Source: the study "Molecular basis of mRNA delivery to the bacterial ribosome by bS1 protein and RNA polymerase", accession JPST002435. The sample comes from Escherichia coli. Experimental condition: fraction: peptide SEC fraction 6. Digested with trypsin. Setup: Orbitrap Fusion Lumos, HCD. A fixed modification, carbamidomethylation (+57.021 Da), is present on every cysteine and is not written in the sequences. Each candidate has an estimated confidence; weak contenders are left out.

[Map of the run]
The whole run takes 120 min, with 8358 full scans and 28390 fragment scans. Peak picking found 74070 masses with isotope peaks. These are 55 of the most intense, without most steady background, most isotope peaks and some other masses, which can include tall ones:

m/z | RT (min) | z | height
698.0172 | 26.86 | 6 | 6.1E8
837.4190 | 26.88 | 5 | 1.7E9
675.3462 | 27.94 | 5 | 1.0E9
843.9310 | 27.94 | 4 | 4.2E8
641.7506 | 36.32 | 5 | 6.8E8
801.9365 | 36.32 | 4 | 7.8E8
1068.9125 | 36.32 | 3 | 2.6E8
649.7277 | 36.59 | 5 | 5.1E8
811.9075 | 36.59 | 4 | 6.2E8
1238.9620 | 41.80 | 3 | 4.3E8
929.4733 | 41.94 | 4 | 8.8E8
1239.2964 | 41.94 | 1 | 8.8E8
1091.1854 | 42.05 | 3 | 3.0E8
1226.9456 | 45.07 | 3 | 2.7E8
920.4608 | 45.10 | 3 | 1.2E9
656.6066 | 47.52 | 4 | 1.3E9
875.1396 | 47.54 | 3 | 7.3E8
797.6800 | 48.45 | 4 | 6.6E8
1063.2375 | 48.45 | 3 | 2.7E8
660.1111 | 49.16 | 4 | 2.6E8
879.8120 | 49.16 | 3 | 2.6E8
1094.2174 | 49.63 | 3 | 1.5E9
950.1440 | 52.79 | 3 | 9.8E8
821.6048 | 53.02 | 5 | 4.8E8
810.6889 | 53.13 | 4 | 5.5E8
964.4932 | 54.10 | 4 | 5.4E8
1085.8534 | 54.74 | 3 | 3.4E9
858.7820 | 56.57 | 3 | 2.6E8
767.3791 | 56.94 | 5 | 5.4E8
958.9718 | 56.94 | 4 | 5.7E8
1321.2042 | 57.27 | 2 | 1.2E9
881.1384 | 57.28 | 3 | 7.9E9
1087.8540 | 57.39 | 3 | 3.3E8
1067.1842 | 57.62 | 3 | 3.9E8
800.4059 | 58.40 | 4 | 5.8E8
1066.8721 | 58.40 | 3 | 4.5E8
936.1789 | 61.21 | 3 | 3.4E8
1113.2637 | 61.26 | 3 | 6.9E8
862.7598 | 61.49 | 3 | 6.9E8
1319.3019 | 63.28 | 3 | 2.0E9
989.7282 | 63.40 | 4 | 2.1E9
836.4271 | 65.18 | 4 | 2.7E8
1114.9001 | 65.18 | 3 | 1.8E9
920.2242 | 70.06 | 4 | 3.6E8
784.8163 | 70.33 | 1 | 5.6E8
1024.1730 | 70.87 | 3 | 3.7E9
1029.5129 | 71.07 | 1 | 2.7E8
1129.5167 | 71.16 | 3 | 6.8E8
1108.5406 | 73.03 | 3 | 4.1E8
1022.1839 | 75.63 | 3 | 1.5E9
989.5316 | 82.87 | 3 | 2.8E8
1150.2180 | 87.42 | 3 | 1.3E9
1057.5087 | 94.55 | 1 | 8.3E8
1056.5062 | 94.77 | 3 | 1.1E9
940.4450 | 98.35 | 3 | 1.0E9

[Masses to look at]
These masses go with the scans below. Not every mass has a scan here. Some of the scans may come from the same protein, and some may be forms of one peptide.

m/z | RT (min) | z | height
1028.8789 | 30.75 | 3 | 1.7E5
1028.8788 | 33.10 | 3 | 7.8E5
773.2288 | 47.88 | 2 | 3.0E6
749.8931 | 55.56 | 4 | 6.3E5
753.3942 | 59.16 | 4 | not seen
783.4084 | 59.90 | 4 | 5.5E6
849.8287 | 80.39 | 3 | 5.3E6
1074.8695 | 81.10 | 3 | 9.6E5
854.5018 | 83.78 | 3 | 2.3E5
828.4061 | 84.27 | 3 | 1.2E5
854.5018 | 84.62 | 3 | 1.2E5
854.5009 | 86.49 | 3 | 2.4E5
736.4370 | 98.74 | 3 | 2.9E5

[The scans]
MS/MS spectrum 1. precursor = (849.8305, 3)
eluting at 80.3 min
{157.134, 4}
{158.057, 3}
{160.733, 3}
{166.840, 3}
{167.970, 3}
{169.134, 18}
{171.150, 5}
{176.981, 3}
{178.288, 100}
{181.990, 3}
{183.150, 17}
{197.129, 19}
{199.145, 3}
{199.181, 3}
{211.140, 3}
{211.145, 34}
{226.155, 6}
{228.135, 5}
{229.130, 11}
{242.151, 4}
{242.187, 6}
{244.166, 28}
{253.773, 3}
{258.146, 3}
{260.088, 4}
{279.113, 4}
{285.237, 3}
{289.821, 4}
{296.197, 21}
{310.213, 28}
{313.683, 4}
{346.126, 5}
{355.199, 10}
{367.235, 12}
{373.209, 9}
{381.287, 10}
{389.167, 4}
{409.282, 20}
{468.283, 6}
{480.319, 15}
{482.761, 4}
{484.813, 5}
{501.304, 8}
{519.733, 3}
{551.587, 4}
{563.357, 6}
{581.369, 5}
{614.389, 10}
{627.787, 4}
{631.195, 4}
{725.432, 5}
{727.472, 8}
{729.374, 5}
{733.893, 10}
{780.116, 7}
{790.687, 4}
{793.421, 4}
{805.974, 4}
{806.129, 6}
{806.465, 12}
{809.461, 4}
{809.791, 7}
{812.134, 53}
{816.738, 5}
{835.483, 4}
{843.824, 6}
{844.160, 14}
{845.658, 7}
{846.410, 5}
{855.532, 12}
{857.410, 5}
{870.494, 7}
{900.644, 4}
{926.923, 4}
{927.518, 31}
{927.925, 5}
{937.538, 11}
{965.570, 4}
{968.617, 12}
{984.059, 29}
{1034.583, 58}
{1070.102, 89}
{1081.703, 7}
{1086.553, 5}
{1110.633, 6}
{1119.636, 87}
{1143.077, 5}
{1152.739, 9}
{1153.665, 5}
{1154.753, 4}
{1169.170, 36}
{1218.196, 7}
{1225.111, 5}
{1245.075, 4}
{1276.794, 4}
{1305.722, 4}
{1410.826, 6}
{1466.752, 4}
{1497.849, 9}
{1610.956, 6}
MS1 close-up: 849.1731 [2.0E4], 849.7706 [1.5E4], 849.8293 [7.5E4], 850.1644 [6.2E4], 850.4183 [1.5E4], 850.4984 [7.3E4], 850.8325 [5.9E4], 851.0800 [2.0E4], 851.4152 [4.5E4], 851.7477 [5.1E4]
Assignment: LPVVATLNELSEEALIQILKEPK
Estimated confidence: 99%
Ion assignments:
1070.102: y19++
1119.636: y20++
1034.583: y18++
812.134: y22+++
1169.170: y21++
211.145: b2
927.518: y16++
984.059: y17++
310.213: b3
244.166: y2
296.197: PVV internal
409.282: b4
197.129: PV internal
169.134: PV-CO internal
183.150: a2
480.319: b5
844.160: precursor-NH3+++
367.235: PVVA internal
968.617: y8
855.532: y7
937.538: b9
614.389: y5
381.287: a4
355.199: y3-H2O
1497.849: y13
1152.739: y10
373.209: y3
501.304: y4
727.472: y6
1081.703: y9
870.494: y15++
1410.826: y12
1110.633: y20-H2O++
226.155: y2-H2O
242.187: LK internal
563.357: b6-H2O
843.824: precursor-H2O+++
468.283: LKEP internal
581.369: b6
228.135: LN internal
171.150: VV-CO internal
484.813: y8++
346.126: SEE internal
805.974: y14++
242.151: y4-H2O++
199.145: VV internal
258.146: KE internal

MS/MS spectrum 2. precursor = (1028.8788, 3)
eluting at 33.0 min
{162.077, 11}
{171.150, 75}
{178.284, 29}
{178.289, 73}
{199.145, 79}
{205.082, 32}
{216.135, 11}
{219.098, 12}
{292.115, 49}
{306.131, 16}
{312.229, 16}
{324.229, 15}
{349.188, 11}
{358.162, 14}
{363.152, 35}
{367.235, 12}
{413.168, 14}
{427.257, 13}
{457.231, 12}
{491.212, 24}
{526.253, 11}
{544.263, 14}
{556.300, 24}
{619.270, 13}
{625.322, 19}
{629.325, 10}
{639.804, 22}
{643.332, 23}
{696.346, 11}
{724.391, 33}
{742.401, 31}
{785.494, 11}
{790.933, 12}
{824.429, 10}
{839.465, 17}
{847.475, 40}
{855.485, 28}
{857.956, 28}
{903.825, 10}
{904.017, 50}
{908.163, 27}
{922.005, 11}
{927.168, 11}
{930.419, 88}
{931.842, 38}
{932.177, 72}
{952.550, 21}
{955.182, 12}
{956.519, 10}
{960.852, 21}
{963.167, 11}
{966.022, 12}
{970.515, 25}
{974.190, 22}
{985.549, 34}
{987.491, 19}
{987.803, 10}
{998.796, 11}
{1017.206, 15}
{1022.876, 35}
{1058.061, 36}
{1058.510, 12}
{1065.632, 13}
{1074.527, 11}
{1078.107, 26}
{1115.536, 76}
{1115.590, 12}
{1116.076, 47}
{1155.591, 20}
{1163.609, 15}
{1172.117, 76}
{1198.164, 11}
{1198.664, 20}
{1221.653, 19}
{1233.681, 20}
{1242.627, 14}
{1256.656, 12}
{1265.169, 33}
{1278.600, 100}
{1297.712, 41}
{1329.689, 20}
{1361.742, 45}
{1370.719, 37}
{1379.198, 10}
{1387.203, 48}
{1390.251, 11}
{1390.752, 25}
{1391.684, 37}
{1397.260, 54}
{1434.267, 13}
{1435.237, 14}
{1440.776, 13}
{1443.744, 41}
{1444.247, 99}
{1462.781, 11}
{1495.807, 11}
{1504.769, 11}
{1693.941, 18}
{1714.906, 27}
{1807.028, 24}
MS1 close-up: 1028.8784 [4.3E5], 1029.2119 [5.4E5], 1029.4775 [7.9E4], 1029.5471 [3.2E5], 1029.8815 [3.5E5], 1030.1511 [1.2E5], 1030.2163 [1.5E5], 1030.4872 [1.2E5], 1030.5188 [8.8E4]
Assignment: VVIDESVIDGQSKPLLIYGKPE[Methyl]AQQASGE
Estimated confidence: 85%
Competing matches: another sequence or form [15%]
Ion assignments:
1278.600: y12
1444.247: y27++ isotope
930.419: y9
199.145: b2
1115.536: y11
1172.117: y22++
171.150: a2
1397.260: b26++
904.017: b17++
292.115: y3
1387.203: y26++
1361.742: b25++
1443.744: y27++
1297.712: b24++
847.475: b16++
1391.684: y13
1370.719: b13
1058.061: y20++
1022.876: precursor-H2O+++
363.152: y4
985.549: b18++
724.391: b7-H2O
1265.169: y24++
205.082: y2
742.401: b7
857.956: y16++
855.485: b8
1714.906: y16
1078.107: b20++
970.515: b9
1807.028: b17
491.212: y5
556.300: b5
643.332: b6
639.804: y12++
1233.681: b23++
1198.664: b22++ isotope
1155.591: b11
1329.689: y25++
625.322: b6-H2O
1221.653: y23++
1693.941: b16
312.229: b3
324.229: PLL internal
1163.609: y22-NH3++
358.162: IDE internal
1242.627: b12
1435.237: y27-NH3++
619.270: y6
427.257: b4
1440.776: b27++
1256.656: y24-NH3++
457.231: VIDE internal
1058.510: y10
790.933: b15++
922.005: y17++
349.188: YGK internal
1504.769: y14
1198.164: b22++
216.135: SK internal
696.346: y13++
956.519: y18-H2O++

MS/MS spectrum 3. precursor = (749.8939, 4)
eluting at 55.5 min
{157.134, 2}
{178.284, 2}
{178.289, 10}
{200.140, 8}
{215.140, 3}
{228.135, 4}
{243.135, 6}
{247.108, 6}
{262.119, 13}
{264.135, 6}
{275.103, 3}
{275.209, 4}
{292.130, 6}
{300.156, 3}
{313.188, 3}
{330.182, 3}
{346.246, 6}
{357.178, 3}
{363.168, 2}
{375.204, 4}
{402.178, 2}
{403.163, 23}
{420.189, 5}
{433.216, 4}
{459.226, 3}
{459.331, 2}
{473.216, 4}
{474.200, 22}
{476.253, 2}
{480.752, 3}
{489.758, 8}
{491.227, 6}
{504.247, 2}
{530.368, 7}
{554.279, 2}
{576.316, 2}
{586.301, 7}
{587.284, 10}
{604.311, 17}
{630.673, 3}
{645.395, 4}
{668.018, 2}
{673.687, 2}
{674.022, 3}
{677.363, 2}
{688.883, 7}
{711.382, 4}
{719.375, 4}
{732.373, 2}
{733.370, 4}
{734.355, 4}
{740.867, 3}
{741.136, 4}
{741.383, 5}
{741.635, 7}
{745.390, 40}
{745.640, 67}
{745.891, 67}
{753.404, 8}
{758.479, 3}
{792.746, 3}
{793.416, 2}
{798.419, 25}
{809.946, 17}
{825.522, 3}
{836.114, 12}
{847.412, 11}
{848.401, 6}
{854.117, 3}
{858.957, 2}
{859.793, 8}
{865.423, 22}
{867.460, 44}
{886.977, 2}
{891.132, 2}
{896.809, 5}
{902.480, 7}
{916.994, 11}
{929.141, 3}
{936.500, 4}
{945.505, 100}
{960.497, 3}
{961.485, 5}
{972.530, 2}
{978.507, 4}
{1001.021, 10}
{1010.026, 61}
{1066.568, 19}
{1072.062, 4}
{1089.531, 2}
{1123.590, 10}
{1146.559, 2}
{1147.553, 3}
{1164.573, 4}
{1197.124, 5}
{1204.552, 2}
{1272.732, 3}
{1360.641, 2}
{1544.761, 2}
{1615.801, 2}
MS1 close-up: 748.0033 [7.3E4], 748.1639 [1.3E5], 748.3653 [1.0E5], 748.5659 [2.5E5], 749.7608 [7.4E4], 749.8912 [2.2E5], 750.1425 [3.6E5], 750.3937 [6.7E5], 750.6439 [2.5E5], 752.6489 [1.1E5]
Assignment: QYQALFNLEGVDLEFRDEALDAIAKK
Estimated confidence: 99%
Ion assignments:
945.505: y17++
745.640: precursor-NH3++++
745.891: precursor-NH3++++ isotope
1010.026: y18++
867.460: y15++
745.390: precursor-H2O++++
798.419: y21+++
403.163: b3-NH3
474.200: b4-NH3
865.423: b7
1066.568: y19++
809.946: y14++
604.311: b5
262.119: FN internal
836.114: y22+++
847.412: b7-H2O
916.994: y16++
587.284: b5-NH3
1001.021: y18-H2O++
1123.590: y20++
753.404: y13++
859.793: y23+++
200.140: AK internal
586.301: b5-H2O
688.883: y12++
902.480: y24+++
530.368: y5
292.130: b2
264.135: a2
848.401: b7-NH3
491.227: b4
243.135: LE internal
346.246: y3
420.189: b3
1197.124: y21++
961.485: b8-NH3
978.507: b8
936.500: y17-H2O++
733.370: b6-H2O
275.209: y2
375.204: LFN internal
645.395: y6
711.382: y19+++
1164.573: b10
228.135: NL internal
734.355: b6-NH3
473.216: b4-H2O
960.497: b8-H2O
275.103: b2-NH3
674.022: y18+++ isotope
630.673: y17+++
215.140: LE-CO internal
357.178: NLE internal
313.188: QAL internal
1147.553: b10-NH3
300.156: LEG internal
758.479: y7
673.687: y18+++
1146.559: b10-H2O
363.168: YQA internal
476.253: YQAL internal
504.247: FNLE internal
402.178: b3-H2O
1089.531: b9-H2O
459.331: y4
576.316: a5

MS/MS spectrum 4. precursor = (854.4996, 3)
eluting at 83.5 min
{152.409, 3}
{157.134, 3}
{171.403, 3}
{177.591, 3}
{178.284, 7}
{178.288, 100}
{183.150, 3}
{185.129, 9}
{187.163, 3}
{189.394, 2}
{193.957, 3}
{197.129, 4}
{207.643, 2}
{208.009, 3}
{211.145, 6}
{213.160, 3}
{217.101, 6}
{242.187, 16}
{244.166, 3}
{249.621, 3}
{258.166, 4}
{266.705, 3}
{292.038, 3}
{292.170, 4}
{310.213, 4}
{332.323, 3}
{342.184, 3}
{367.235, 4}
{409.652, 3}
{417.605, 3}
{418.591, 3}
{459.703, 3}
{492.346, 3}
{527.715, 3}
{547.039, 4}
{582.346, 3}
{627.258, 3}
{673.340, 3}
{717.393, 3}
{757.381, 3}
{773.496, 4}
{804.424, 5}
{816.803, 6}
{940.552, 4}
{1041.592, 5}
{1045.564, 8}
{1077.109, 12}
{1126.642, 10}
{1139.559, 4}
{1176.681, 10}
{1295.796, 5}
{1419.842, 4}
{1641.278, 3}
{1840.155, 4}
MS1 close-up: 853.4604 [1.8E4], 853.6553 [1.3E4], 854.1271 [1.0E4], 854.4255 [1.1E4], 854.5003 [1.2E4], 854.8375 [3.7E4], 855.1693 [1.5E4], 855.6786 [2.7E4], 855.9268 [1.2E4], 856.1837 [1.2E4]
Assignment: LPVVATLNELSEEALIQILKE[Methyl]PK
Estimated confidence: 20%
Competing matches: LPVVATLNELSEE[Methyl]ALIQILKEPK [10%]; another sequence or form [70%]
Ion assignments (top candidate):
1077.109: y19++
1126.642: y20++
211.145: b2
816.803: y22+++
1041.592: y18++
1295.796: y11
310.213: b3
258.166: y4++
244.166: y2
183.150: a2

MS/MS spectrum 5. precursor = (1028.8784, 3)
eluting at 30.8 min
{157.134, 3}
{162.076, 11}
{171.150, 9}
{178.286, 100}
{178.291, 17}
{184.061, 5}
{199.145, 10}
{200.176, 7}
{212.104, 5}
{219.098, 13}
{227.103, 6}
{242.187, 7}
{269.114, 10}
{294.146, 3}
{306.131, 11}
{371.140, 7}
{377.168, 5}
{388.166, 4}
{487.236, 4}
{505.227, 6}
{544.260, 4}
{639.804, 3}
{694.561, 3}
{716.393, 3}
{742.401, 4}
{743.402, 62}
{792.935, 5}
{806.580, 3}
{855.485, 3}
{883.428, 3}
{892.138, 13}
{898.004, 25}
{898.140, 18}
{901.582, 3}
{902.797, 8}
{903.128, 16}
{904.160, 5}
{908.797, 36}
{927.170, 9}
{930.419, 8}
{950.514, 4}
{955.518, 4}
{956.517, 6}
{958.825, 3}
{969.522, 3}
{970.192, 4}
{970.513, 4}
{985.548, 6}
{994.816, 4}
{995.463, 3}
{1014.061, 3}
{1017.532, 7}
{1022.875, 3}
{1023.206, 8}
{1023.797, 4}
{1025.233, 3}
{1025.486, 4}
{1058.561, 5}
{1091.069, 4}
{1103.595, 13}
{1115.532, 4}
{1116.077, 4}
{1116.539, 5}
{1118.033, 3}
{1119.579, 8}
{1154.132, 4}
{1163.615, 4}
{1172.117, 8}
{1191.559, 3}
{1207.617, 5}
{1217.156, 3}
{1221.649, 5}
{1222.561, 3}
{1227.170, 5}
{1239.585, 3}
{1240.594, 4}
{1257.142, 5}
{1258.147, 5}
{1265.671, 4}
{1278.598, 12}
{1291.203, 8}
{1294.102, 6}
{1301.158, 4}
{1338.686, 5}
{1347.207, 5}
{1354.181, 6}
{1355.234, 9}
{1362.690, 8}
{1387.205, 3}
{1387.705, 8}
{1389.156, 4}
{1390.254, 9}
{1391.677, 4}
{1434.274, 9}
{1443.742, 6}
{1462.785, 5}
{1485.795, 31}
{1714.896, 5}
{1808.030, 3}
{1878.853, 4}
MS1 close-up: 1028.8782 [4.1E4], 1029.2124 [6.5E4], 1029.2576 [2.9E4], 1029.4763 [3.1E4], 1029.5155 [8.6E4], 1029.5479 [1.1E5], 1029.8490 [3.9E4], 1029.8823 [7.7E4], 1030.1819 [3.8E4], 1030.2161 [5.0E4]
Same precursor as scan 2, but 2 min earlier. A modification may sit on another residue here, which would move the fragments between the two sites. Shared peaks include that scan's y12, y12++, y13, y16, y22++, y23++, y26++ and y27++.
Assignment: VVIDESVIDGQSKPLLIYGKPEAQQASGE[Methyl]
Estimated confidence: 90%
Ion assignments:
219.098: y2
1278.598: y12
306.131: y3
162.076: y1
199.145: b2
171.150: a2
1390.254: b26++
1172.117: y22++
1387.705: y26++ isotope
1023.206: precursor-NH3+++
930.419: y9
505.227: y5
956.517: y18-H2O++
985.548: b18++
1443.742: y27++
377.168: y4
1221.649: y23++
1116.539: y11 isotope
1714.896: y16
970.513: b9
1115.532: y11
1391.677: y13
742.401: b7
1387.205: y26++
1022.875: precursor-H2O+++
639.804: y12++
855.485: b8
1014.061: b19++

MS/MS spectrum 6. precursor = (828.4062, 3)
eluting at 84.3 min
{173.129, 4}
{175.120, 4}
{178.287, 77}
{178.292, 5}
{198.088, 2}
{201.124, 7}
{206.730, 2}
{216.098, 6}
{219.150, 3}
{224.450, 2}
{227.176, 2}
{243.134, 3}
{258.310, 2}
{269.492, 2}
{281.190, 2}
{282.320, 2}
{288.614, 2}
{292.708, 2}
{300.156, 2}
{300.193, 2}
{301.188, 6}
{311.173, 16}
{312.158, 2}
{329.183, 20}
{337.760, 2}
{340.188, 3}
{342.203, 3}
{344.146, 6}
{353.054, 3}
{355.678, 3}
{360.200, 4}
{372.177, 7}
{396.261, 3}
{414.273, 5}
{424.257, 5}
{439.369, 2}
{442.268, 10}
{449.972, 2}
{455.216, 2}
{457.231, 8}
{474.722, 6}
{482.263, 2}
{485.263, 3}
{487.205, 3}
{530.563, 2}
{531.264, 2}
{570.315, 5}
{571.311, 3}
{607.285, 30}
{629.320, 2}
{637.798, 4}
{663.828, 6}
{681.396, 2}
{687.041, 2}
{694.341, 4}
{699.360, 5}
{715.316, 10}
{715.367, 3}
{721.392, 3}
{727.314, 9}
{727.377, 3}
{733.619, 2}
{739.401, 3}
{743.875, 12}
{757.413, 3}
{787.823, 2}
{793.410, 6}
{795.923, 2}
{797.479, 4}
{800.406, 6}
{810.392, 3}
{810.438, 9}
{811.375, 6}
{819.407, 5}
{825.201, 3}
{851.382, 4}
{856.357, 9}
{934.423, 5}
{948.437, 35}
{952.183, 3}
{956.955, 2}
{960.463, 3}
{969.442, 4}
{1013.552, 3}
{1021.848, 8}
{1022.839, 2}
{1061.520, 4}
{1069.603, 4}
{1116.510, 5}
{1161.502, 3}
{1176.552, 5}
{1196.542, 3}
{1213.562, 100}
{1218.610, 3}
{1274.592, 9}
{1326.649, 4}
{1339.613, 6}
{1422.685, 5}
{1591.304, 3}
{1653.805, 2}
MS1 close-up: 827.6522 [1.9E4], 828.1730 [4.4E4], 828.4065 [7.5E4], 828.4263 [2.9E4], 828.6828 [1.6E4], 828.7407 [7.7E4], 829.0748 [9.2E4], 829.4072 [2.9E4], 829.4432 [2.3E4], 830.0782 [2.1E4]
Assignment: SIVEAALLDTMYDLPSMEDVE[Methyl]K
Estimated confidence: 15%
Competing matches: SIVEAALLDTMYDLPSME[Methyl]DVEK [15%]; SIVEAALLDTMYDLPSMED[Methyl]VEK [5%]; another sequence or form [65%]
Ion assignments (top candidate):
948.437: y8
727.314: y12-NH3++
201.124: b2
474.722: y8++
1339.613: y11
1176.552: y10
1422.685: b13
797.479: b8
173.129: a2
851.382: y7
1061.520: y9
571.311: b6
1013.552: b10
956.955: y16++
482.263: b5-H2O
531.264: y9++
300.193: b3

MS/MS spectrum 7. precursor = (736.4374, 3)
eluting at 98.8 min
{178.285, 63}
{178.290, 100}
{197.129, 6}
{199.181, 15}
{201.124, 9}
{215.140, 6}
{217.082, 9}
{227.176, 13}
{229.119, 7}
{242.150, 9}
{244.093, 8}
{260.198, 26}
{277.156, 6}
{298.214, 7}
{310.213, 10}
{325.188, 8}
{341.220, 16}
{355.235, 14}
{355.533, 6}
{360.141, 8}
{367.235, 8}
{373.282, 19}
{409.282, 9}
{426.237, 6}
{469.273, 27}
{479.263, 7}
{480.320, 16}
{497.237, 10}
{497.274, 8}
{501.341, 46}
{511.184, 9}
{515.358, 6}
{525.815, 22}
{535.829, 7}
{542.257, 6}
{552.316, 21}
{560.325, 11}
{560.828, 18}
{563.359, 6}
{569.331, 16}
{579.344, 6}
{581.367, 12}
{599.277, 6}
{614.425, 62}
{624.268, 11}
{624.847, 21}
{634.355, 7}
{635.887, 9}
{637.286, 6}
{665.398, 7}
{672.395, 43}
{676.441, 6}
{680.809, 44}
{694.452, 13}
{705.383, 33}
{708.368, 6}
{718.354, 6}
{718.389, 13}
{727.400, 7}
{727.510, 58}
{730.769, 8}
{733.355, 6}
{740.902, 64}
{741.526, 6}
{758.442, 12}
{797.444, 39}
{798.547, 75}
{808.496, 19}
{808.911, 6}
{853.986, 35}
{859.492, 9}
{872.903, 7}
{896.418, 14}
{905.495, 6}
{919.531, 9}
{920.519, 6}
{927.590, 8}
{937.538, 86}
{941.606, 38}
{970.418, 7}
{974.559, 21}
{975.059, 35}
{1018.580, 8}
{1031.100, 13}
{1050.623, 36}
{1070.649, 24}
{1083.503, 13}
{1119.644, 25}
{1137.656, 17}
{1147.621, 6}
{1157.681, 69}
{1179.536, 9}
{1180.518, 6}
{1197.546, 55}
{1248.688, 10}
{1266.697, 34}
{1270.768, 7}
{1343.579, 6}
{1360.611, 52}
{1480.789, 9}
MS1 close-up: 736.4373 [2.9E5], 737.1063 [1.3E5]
Compared with scan 1, the neutral mass is about 340.18 Da lighter. The peaks in common include scan 1's b3, b4, b5, b6 and b9. Shifted by that mass, divided by the ion's charge: that scan's y12 to 1070.649 (y9 here), y13 to 1157.681 (y10 here), y14++ to 635.887 (y11++ here).
Assignment: LPVVATLNELSEE[Methyl]ALIQILK
Estimated confidence: 55%
Competing matches: PLVVATLNELSEE[Methyl]ALIQILK [30%]; another sequence or form [15%]
Ion assignments (top candidate):
937.538: b9
798.547: y7
1157.681: y10
614.425: y5
727.510: y6
501.341: y4
941.606: y8
1050.623: b10
1266.697: b12
260.198: y2
1119.644: b11-H2O
1070.649: y9
373.282: y3
808.496: b8
1137.656: b11
480.320: b5
199.181: LI-CO internal
355.235: LIQ internal
694.452: b7
227.176: LI internal
581.367: b6
1248.688: b12-H2O
310.213: b3
635.887: y11++
409.282: b4
217.082: SE internal
201.124: LS internal
1480.789: b14
919.531: b9-H2O
242.150: IQ internal
244.093: NE internal
360.141: SEE[Methyl] internal
367.235: PVVA internal
535.829: y9++
298.214: ALI internal
1270.768: y11
920.519: b9-NH3
197.129: PV internal
579.344: y10++
215.140: TL internal
563.359: b6-H2O
676.441: b7-H2O

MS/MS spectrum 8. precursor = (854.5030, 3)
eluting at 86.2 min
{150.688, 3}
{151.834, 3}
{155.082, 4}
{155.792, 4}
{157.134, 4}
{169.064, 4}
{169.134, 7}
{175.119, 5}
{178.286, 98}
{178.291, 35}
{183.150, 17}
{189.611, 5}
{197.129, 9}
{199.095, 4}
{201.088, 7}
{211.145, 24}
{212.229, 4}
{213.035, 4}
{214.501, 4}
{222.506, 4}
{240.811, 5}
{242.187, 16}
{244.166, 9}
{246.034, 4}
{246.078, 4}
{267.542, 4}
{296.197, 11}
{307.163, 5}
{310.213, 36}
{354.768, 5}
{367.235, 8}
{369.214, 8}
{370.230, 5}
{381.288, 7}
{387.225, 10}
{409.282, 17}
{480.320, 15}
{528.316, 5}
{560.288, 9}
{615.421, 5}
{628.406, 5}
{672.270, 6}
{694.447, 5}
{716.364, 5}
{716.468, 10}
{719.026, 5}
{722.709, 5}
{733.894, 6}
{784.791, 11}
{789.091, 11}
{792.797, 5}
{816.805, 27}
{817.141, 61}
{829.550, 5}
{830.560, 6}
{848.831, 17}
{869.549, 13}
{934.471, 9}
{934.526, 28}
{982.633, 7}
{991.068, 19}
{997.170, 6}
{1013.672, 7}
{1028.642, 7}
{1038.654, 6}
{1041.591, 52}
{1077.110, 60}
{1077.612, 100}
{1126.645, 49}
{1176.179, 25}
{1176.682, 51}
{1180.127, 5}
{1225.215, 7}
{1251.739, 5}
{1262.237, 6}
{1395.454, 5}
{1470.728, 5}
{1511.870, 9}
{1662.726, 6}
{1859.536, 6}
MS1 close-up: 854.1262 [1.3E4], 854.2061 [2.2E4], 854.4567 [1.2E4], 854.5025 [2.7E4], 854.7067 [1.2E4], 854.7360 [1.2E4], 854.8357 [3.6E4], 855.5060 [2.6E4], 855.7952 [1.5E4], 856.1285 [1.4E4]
Compared with scan 1, this peptide measures about 14.02 Da heavier. Shared peaks include scan 1's b2, b3, b4, b5 and y2. Shifted by that mass: scan 1's y3 to 387.225, y5 to 628.406, y7 to 869.549, y8 to 982.633, y13 to 1511.870.
Assignment: LPVVATLNELSEEALIQILKE[Methyl]PK
Estimated confidence: 90%
Ion assignments:
1077.612: y19++ isotope
817.141: y22+++ isotope
1077.110: y19++
1041.591: y18++
1176.682: y21++ isotope
1126.645: y20++
310.213: b3
934.526: y16++
816.805: y22+++
1176.179: y21++
211.145: b2
991.068: y17++
848.831: precursor-NH3+++
183.150: a2
409.282: b4
480.320: b5
869.549: y7
296.197: PVV internal
387.225: y3
244.166: y2
1511.870: y13
367.235: PVVA internal
369.214: y3-H2O
982.633: y8
381.288: a4
694.447: b7
628.406: y5

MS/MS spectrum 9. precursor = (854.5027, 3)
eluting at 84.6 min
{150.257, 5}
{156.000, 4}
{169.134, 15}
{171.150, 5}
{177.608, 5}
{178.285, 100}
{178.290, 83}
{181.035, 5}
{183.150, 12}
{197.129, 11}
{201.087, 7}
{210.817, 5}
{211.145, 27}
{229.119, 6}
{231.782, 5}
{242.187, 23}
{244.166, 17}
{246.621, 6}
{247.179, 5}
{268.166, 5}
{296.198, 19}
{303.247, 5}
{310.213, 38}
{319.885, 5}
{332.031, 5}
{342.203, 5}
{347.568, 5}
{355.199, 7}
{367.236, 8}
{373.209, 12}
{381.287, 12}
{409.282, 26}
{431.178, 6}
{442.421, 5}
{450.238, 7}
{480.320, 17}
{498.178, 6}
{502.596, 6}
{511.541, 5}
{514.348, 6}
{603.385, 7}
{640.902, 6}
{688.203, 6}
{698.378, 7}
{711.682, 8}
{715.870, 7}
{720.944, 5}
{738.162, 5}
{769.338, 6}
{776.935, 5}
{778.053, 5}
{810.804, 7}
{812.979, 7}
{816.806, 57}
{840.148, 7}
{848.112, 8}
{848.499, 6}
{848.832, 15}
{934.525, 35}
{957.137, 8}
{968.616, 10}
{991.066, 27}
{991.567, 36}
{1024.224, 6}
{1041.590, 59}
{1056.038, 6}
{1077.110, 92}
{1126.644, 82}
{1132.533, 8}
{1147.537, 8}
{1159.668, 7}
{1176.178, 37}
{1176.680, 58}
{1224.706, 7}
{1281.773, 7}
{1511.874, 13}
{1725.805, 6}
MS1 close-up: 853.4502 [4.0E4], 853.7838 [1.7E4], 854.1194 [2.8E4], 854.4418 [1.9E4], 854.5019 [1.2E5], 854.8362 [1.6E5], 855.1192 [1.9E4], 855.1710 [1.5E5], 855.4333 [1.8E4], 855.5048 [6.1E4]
Same precursor as scan 8, but 2 min earlier. A modification may sit on another residue here, which would move the fragments between the two sites. The peaks in common include that scan's y13, y16++, y17++, y18++, y19++, y20++, y21++ and y22+++.
Assignment: LPVVATLNELSE[Methyl]EALIQILKEPK
Estimated confidence: 75%
Competing matches: LPVVATLNELSEE[Methyl]ALIQILKEPK [10%]; another sequence or form [15%]
Ion assignments (top candidate):
1077.110: y19++
1126.644: y20++
1041.590: y18++
1176.680: y21++ isotope
816.806: y22+++
310.213: b3
1176.178: y21++
991.567: y17++ isotope
934.525: y16++
991.066: y17++
211.145: b2
409.282: b4
242.187: LK internal
296.198: PVV internal
244.166: y2
480.320: b5
848.832: precursor-NH3+++
169.134: PV-CO internal
1511.874: y13
183.150: a2
381.287: a4
373.209: y3
197.129: PV internal
968.616: y8
367.236: PVVA internal
1281.773: y11
355.199: y3-H2O
1224.706: y22++
812.979: y14++
1159.668: b21++
201.087: EA internal
848.499: precursor-H2O+++
431.178: SE[Methyl]EA internal

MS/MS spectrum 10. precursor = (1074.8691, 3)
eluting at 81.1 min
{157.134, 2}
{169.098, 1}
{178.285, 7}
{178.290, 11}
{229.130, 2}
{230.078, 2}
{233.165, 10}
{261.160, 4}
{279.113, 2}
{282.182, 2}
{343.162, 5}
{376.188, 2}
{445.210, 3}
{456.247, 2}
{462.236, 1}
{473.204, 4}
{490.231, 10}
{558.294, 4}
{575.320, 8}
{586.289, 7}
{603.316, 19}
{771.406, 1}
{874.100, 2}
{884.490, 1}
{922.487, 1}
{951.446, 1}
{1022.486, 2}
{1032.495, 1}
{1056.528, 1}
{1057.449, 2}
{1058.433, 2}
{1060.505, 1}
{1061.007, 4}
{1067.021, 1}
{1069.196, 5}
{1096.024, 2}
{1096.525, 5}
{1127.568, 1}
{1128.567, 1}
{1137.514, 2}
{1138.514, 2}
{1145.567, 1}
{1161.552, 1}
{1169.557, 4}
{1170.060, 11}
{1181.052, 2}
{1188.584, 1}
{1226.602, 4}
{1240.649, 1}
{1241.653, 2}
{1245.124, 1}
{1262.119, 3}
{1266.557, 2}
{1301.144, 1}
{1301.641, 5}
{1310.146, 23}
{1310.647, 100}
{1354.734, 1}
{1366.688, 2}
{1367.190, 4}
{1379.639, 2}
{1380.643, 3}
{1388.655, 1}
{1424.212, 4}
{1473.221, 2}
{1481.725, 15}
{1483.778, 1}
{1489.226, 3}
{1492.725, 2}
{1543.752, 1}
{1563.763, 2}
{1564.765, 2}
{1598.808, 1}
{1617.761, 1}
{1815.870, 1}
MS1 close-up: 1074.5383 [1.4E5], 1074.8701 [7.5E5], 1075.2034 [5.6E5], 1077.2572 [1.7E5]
Assignment: FIDNLPAIFAGTFN[Deamidated]HALLEDASECSDLLK
Estimated confidence: 90%
Ion assignments:
1310.647: y24++
603.316: b5
1481.725: y27++
1170.060: y21++
233.165: a2
490.231: b4
575.320: a5
586.289: b5-NH3
343.162: IDN internal
1096.525: y20++
1301.641: y24-H2O++
1069.196: precursor-NH3+++
261.160: b2
1226.602: y22++
1367.190: y25++
1424.212: y26++
473.204: b4-NH3
1061.007: y19++
1380.643: y12 isotope
1262.119: y23++
1379.639: y12
1022.486: y9
1492.725: y13
376.188: b3
1266.557: y11
230.078: DN internal
1564.765: y14 isotope
1473.221: y27-NH3++
1138.514: y10 isotope
456.247: IDNL internal
1137.514: y10
282.182: LPA internal
1563.763: y14
951.446: y8
884.490: b8
1032.495: y18++
462.236: a4
1127.568: b21-H2O++
771.406: b7
1161.552: y21-NH3++
1815.870: y16
922.487: b17++
169.098: PA internal

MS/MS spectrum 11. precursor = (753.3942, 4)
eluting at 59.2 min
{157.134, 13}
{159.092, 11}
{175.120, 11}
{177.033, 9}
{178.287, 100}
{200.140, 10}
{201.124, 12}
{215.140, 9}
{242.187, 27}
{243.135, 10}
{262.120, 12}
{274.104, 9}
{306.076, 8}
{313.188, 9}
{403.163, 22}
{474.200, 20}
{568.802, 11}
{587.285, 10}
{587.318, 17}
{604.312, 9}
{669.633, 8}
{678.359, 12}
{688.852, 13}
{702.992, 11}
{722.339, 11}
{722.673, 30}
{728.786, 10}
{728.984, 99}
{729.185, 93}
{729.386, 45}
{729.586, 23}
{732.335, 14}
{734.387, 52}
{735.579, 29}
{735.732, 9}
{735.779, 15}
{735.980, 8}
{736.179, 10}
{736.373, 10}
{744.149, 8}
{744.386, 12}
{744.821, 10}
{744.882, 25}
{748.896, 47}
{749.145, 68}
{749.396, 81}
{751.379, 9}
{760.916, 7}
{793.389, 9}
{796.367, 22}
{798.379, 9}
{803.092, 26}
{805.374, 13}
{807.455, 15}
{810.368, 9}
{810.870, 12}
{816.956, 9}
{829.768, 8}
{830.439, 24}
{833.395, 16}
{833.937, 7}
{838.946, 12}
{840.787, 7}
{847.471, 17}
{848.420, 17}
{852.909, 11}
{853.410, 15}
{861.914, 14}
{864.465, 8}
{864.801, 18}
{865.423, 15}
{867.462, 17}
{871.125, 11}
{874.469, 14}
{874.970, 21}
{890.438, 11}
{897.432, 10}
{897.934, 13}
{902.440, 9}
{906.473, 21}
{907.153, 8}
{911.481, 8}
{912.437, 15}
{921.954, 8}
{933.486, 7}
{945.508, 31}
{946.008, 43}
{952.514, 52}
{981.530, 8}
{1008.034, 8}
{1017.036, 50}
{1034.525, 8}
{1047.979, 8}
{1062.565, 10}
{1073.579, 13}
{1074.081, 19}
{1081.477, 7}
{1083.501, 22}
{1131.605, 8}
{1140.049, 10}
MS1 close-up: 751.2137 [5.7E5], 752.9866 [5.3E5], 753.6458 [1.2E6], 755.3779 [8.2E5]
Assignment: QYQALFNLEGVDLEFRDE[Methyl]ALDAIAKK
Estimated confidence: 15%
Competing matches: QYQALFNLEGVDLEFRDEALD[Methyl]AIAKK [5%]; QYQALFNLEGVDLEFRD[Methyl]EALDAIAKK [5%]; another sequence or form [75%]
Ion assignments (top candidate):
749.396: precursor-NH3++++ isotope
749.145: precursor-NH3++++
952.514: y17++
1017.036: y18++
748.896: precursor-H2O++++
803.092: y21+++
403.163: b3-NH3
874.970: y15++ isotope
474.200: b4-NH3
1074.081: y19++ isotope
864.801: y23+++ isotope
865.423: b7
874.469: y15++
1073.579: y19++
678.359: y18+++
587.285: b5-NH3
604.312: b5
751.379: b6
816.956: y14++
313.188: QAL internal
907.153: y24+++
1008.034: y18-H2O++
864.465: y23+++
840.787: y22+++

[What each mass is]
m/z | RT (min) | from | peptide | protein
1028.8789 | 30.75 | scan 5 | VVIDESVIDGQSKPLLIYGKPEAQQASGE[Methyl] | clpX
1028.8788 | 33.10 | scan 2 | VVIDESVIDGQSKPLLIYGKPE[Methyl]AQQASGE | clpX
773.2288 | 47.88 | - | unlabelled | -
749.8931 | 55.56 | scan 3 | QYQALFNLEGVDLEFRDEALDAIAKK | clpX
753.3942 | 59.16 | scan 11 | QYQALFNLEGVDLEFRDE[Methyl]ALDAIAKK (only a guess) | clpX, if the peptide is right
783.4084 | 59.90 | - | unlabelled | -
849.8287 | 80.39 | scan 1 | LPVVATLNELSEEALIQILKEPK | clpX
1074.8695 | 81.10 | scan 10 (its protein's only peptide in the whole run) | FIDNLPAIFAGTFN[Deamidated]HALLEDASECSDLLK | dgt (rests on one peptide)
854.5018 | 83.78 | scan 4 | LPVVATLNELSEEALIQILKE[Methyl]PK (only a guess) | clpX, if the peptide is right
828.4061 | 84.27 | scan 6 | SIVEAALLDTMYDLPSMEDVE[Methyl]K (only a guess) | clpX, if the peptide is right
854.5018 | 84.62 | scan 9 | LPVVATLNELSE[Methyl]EALIQILKEPK (site uncertain) | clpX
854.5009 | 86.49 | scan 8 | LPVVATLNELSEEALIQILKE[Methyl]PK | clpX
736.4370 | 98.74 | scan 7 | LPVVATLNELSEE[Methyl]ALIQILK (uncertain) | clpX, if the peptide is right

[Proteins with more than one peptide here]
- Scans 1, 2, 3, 5, 8 and 9: 3 peptides of ATP-dependent Clp protease ATP-binding subunit ClpX (clpX, P0A6H3). These scans cover residues 308-330, 336-361 and 396-424 of its 424 residues. Scans 4, 6, 7 and 11 may belong here too.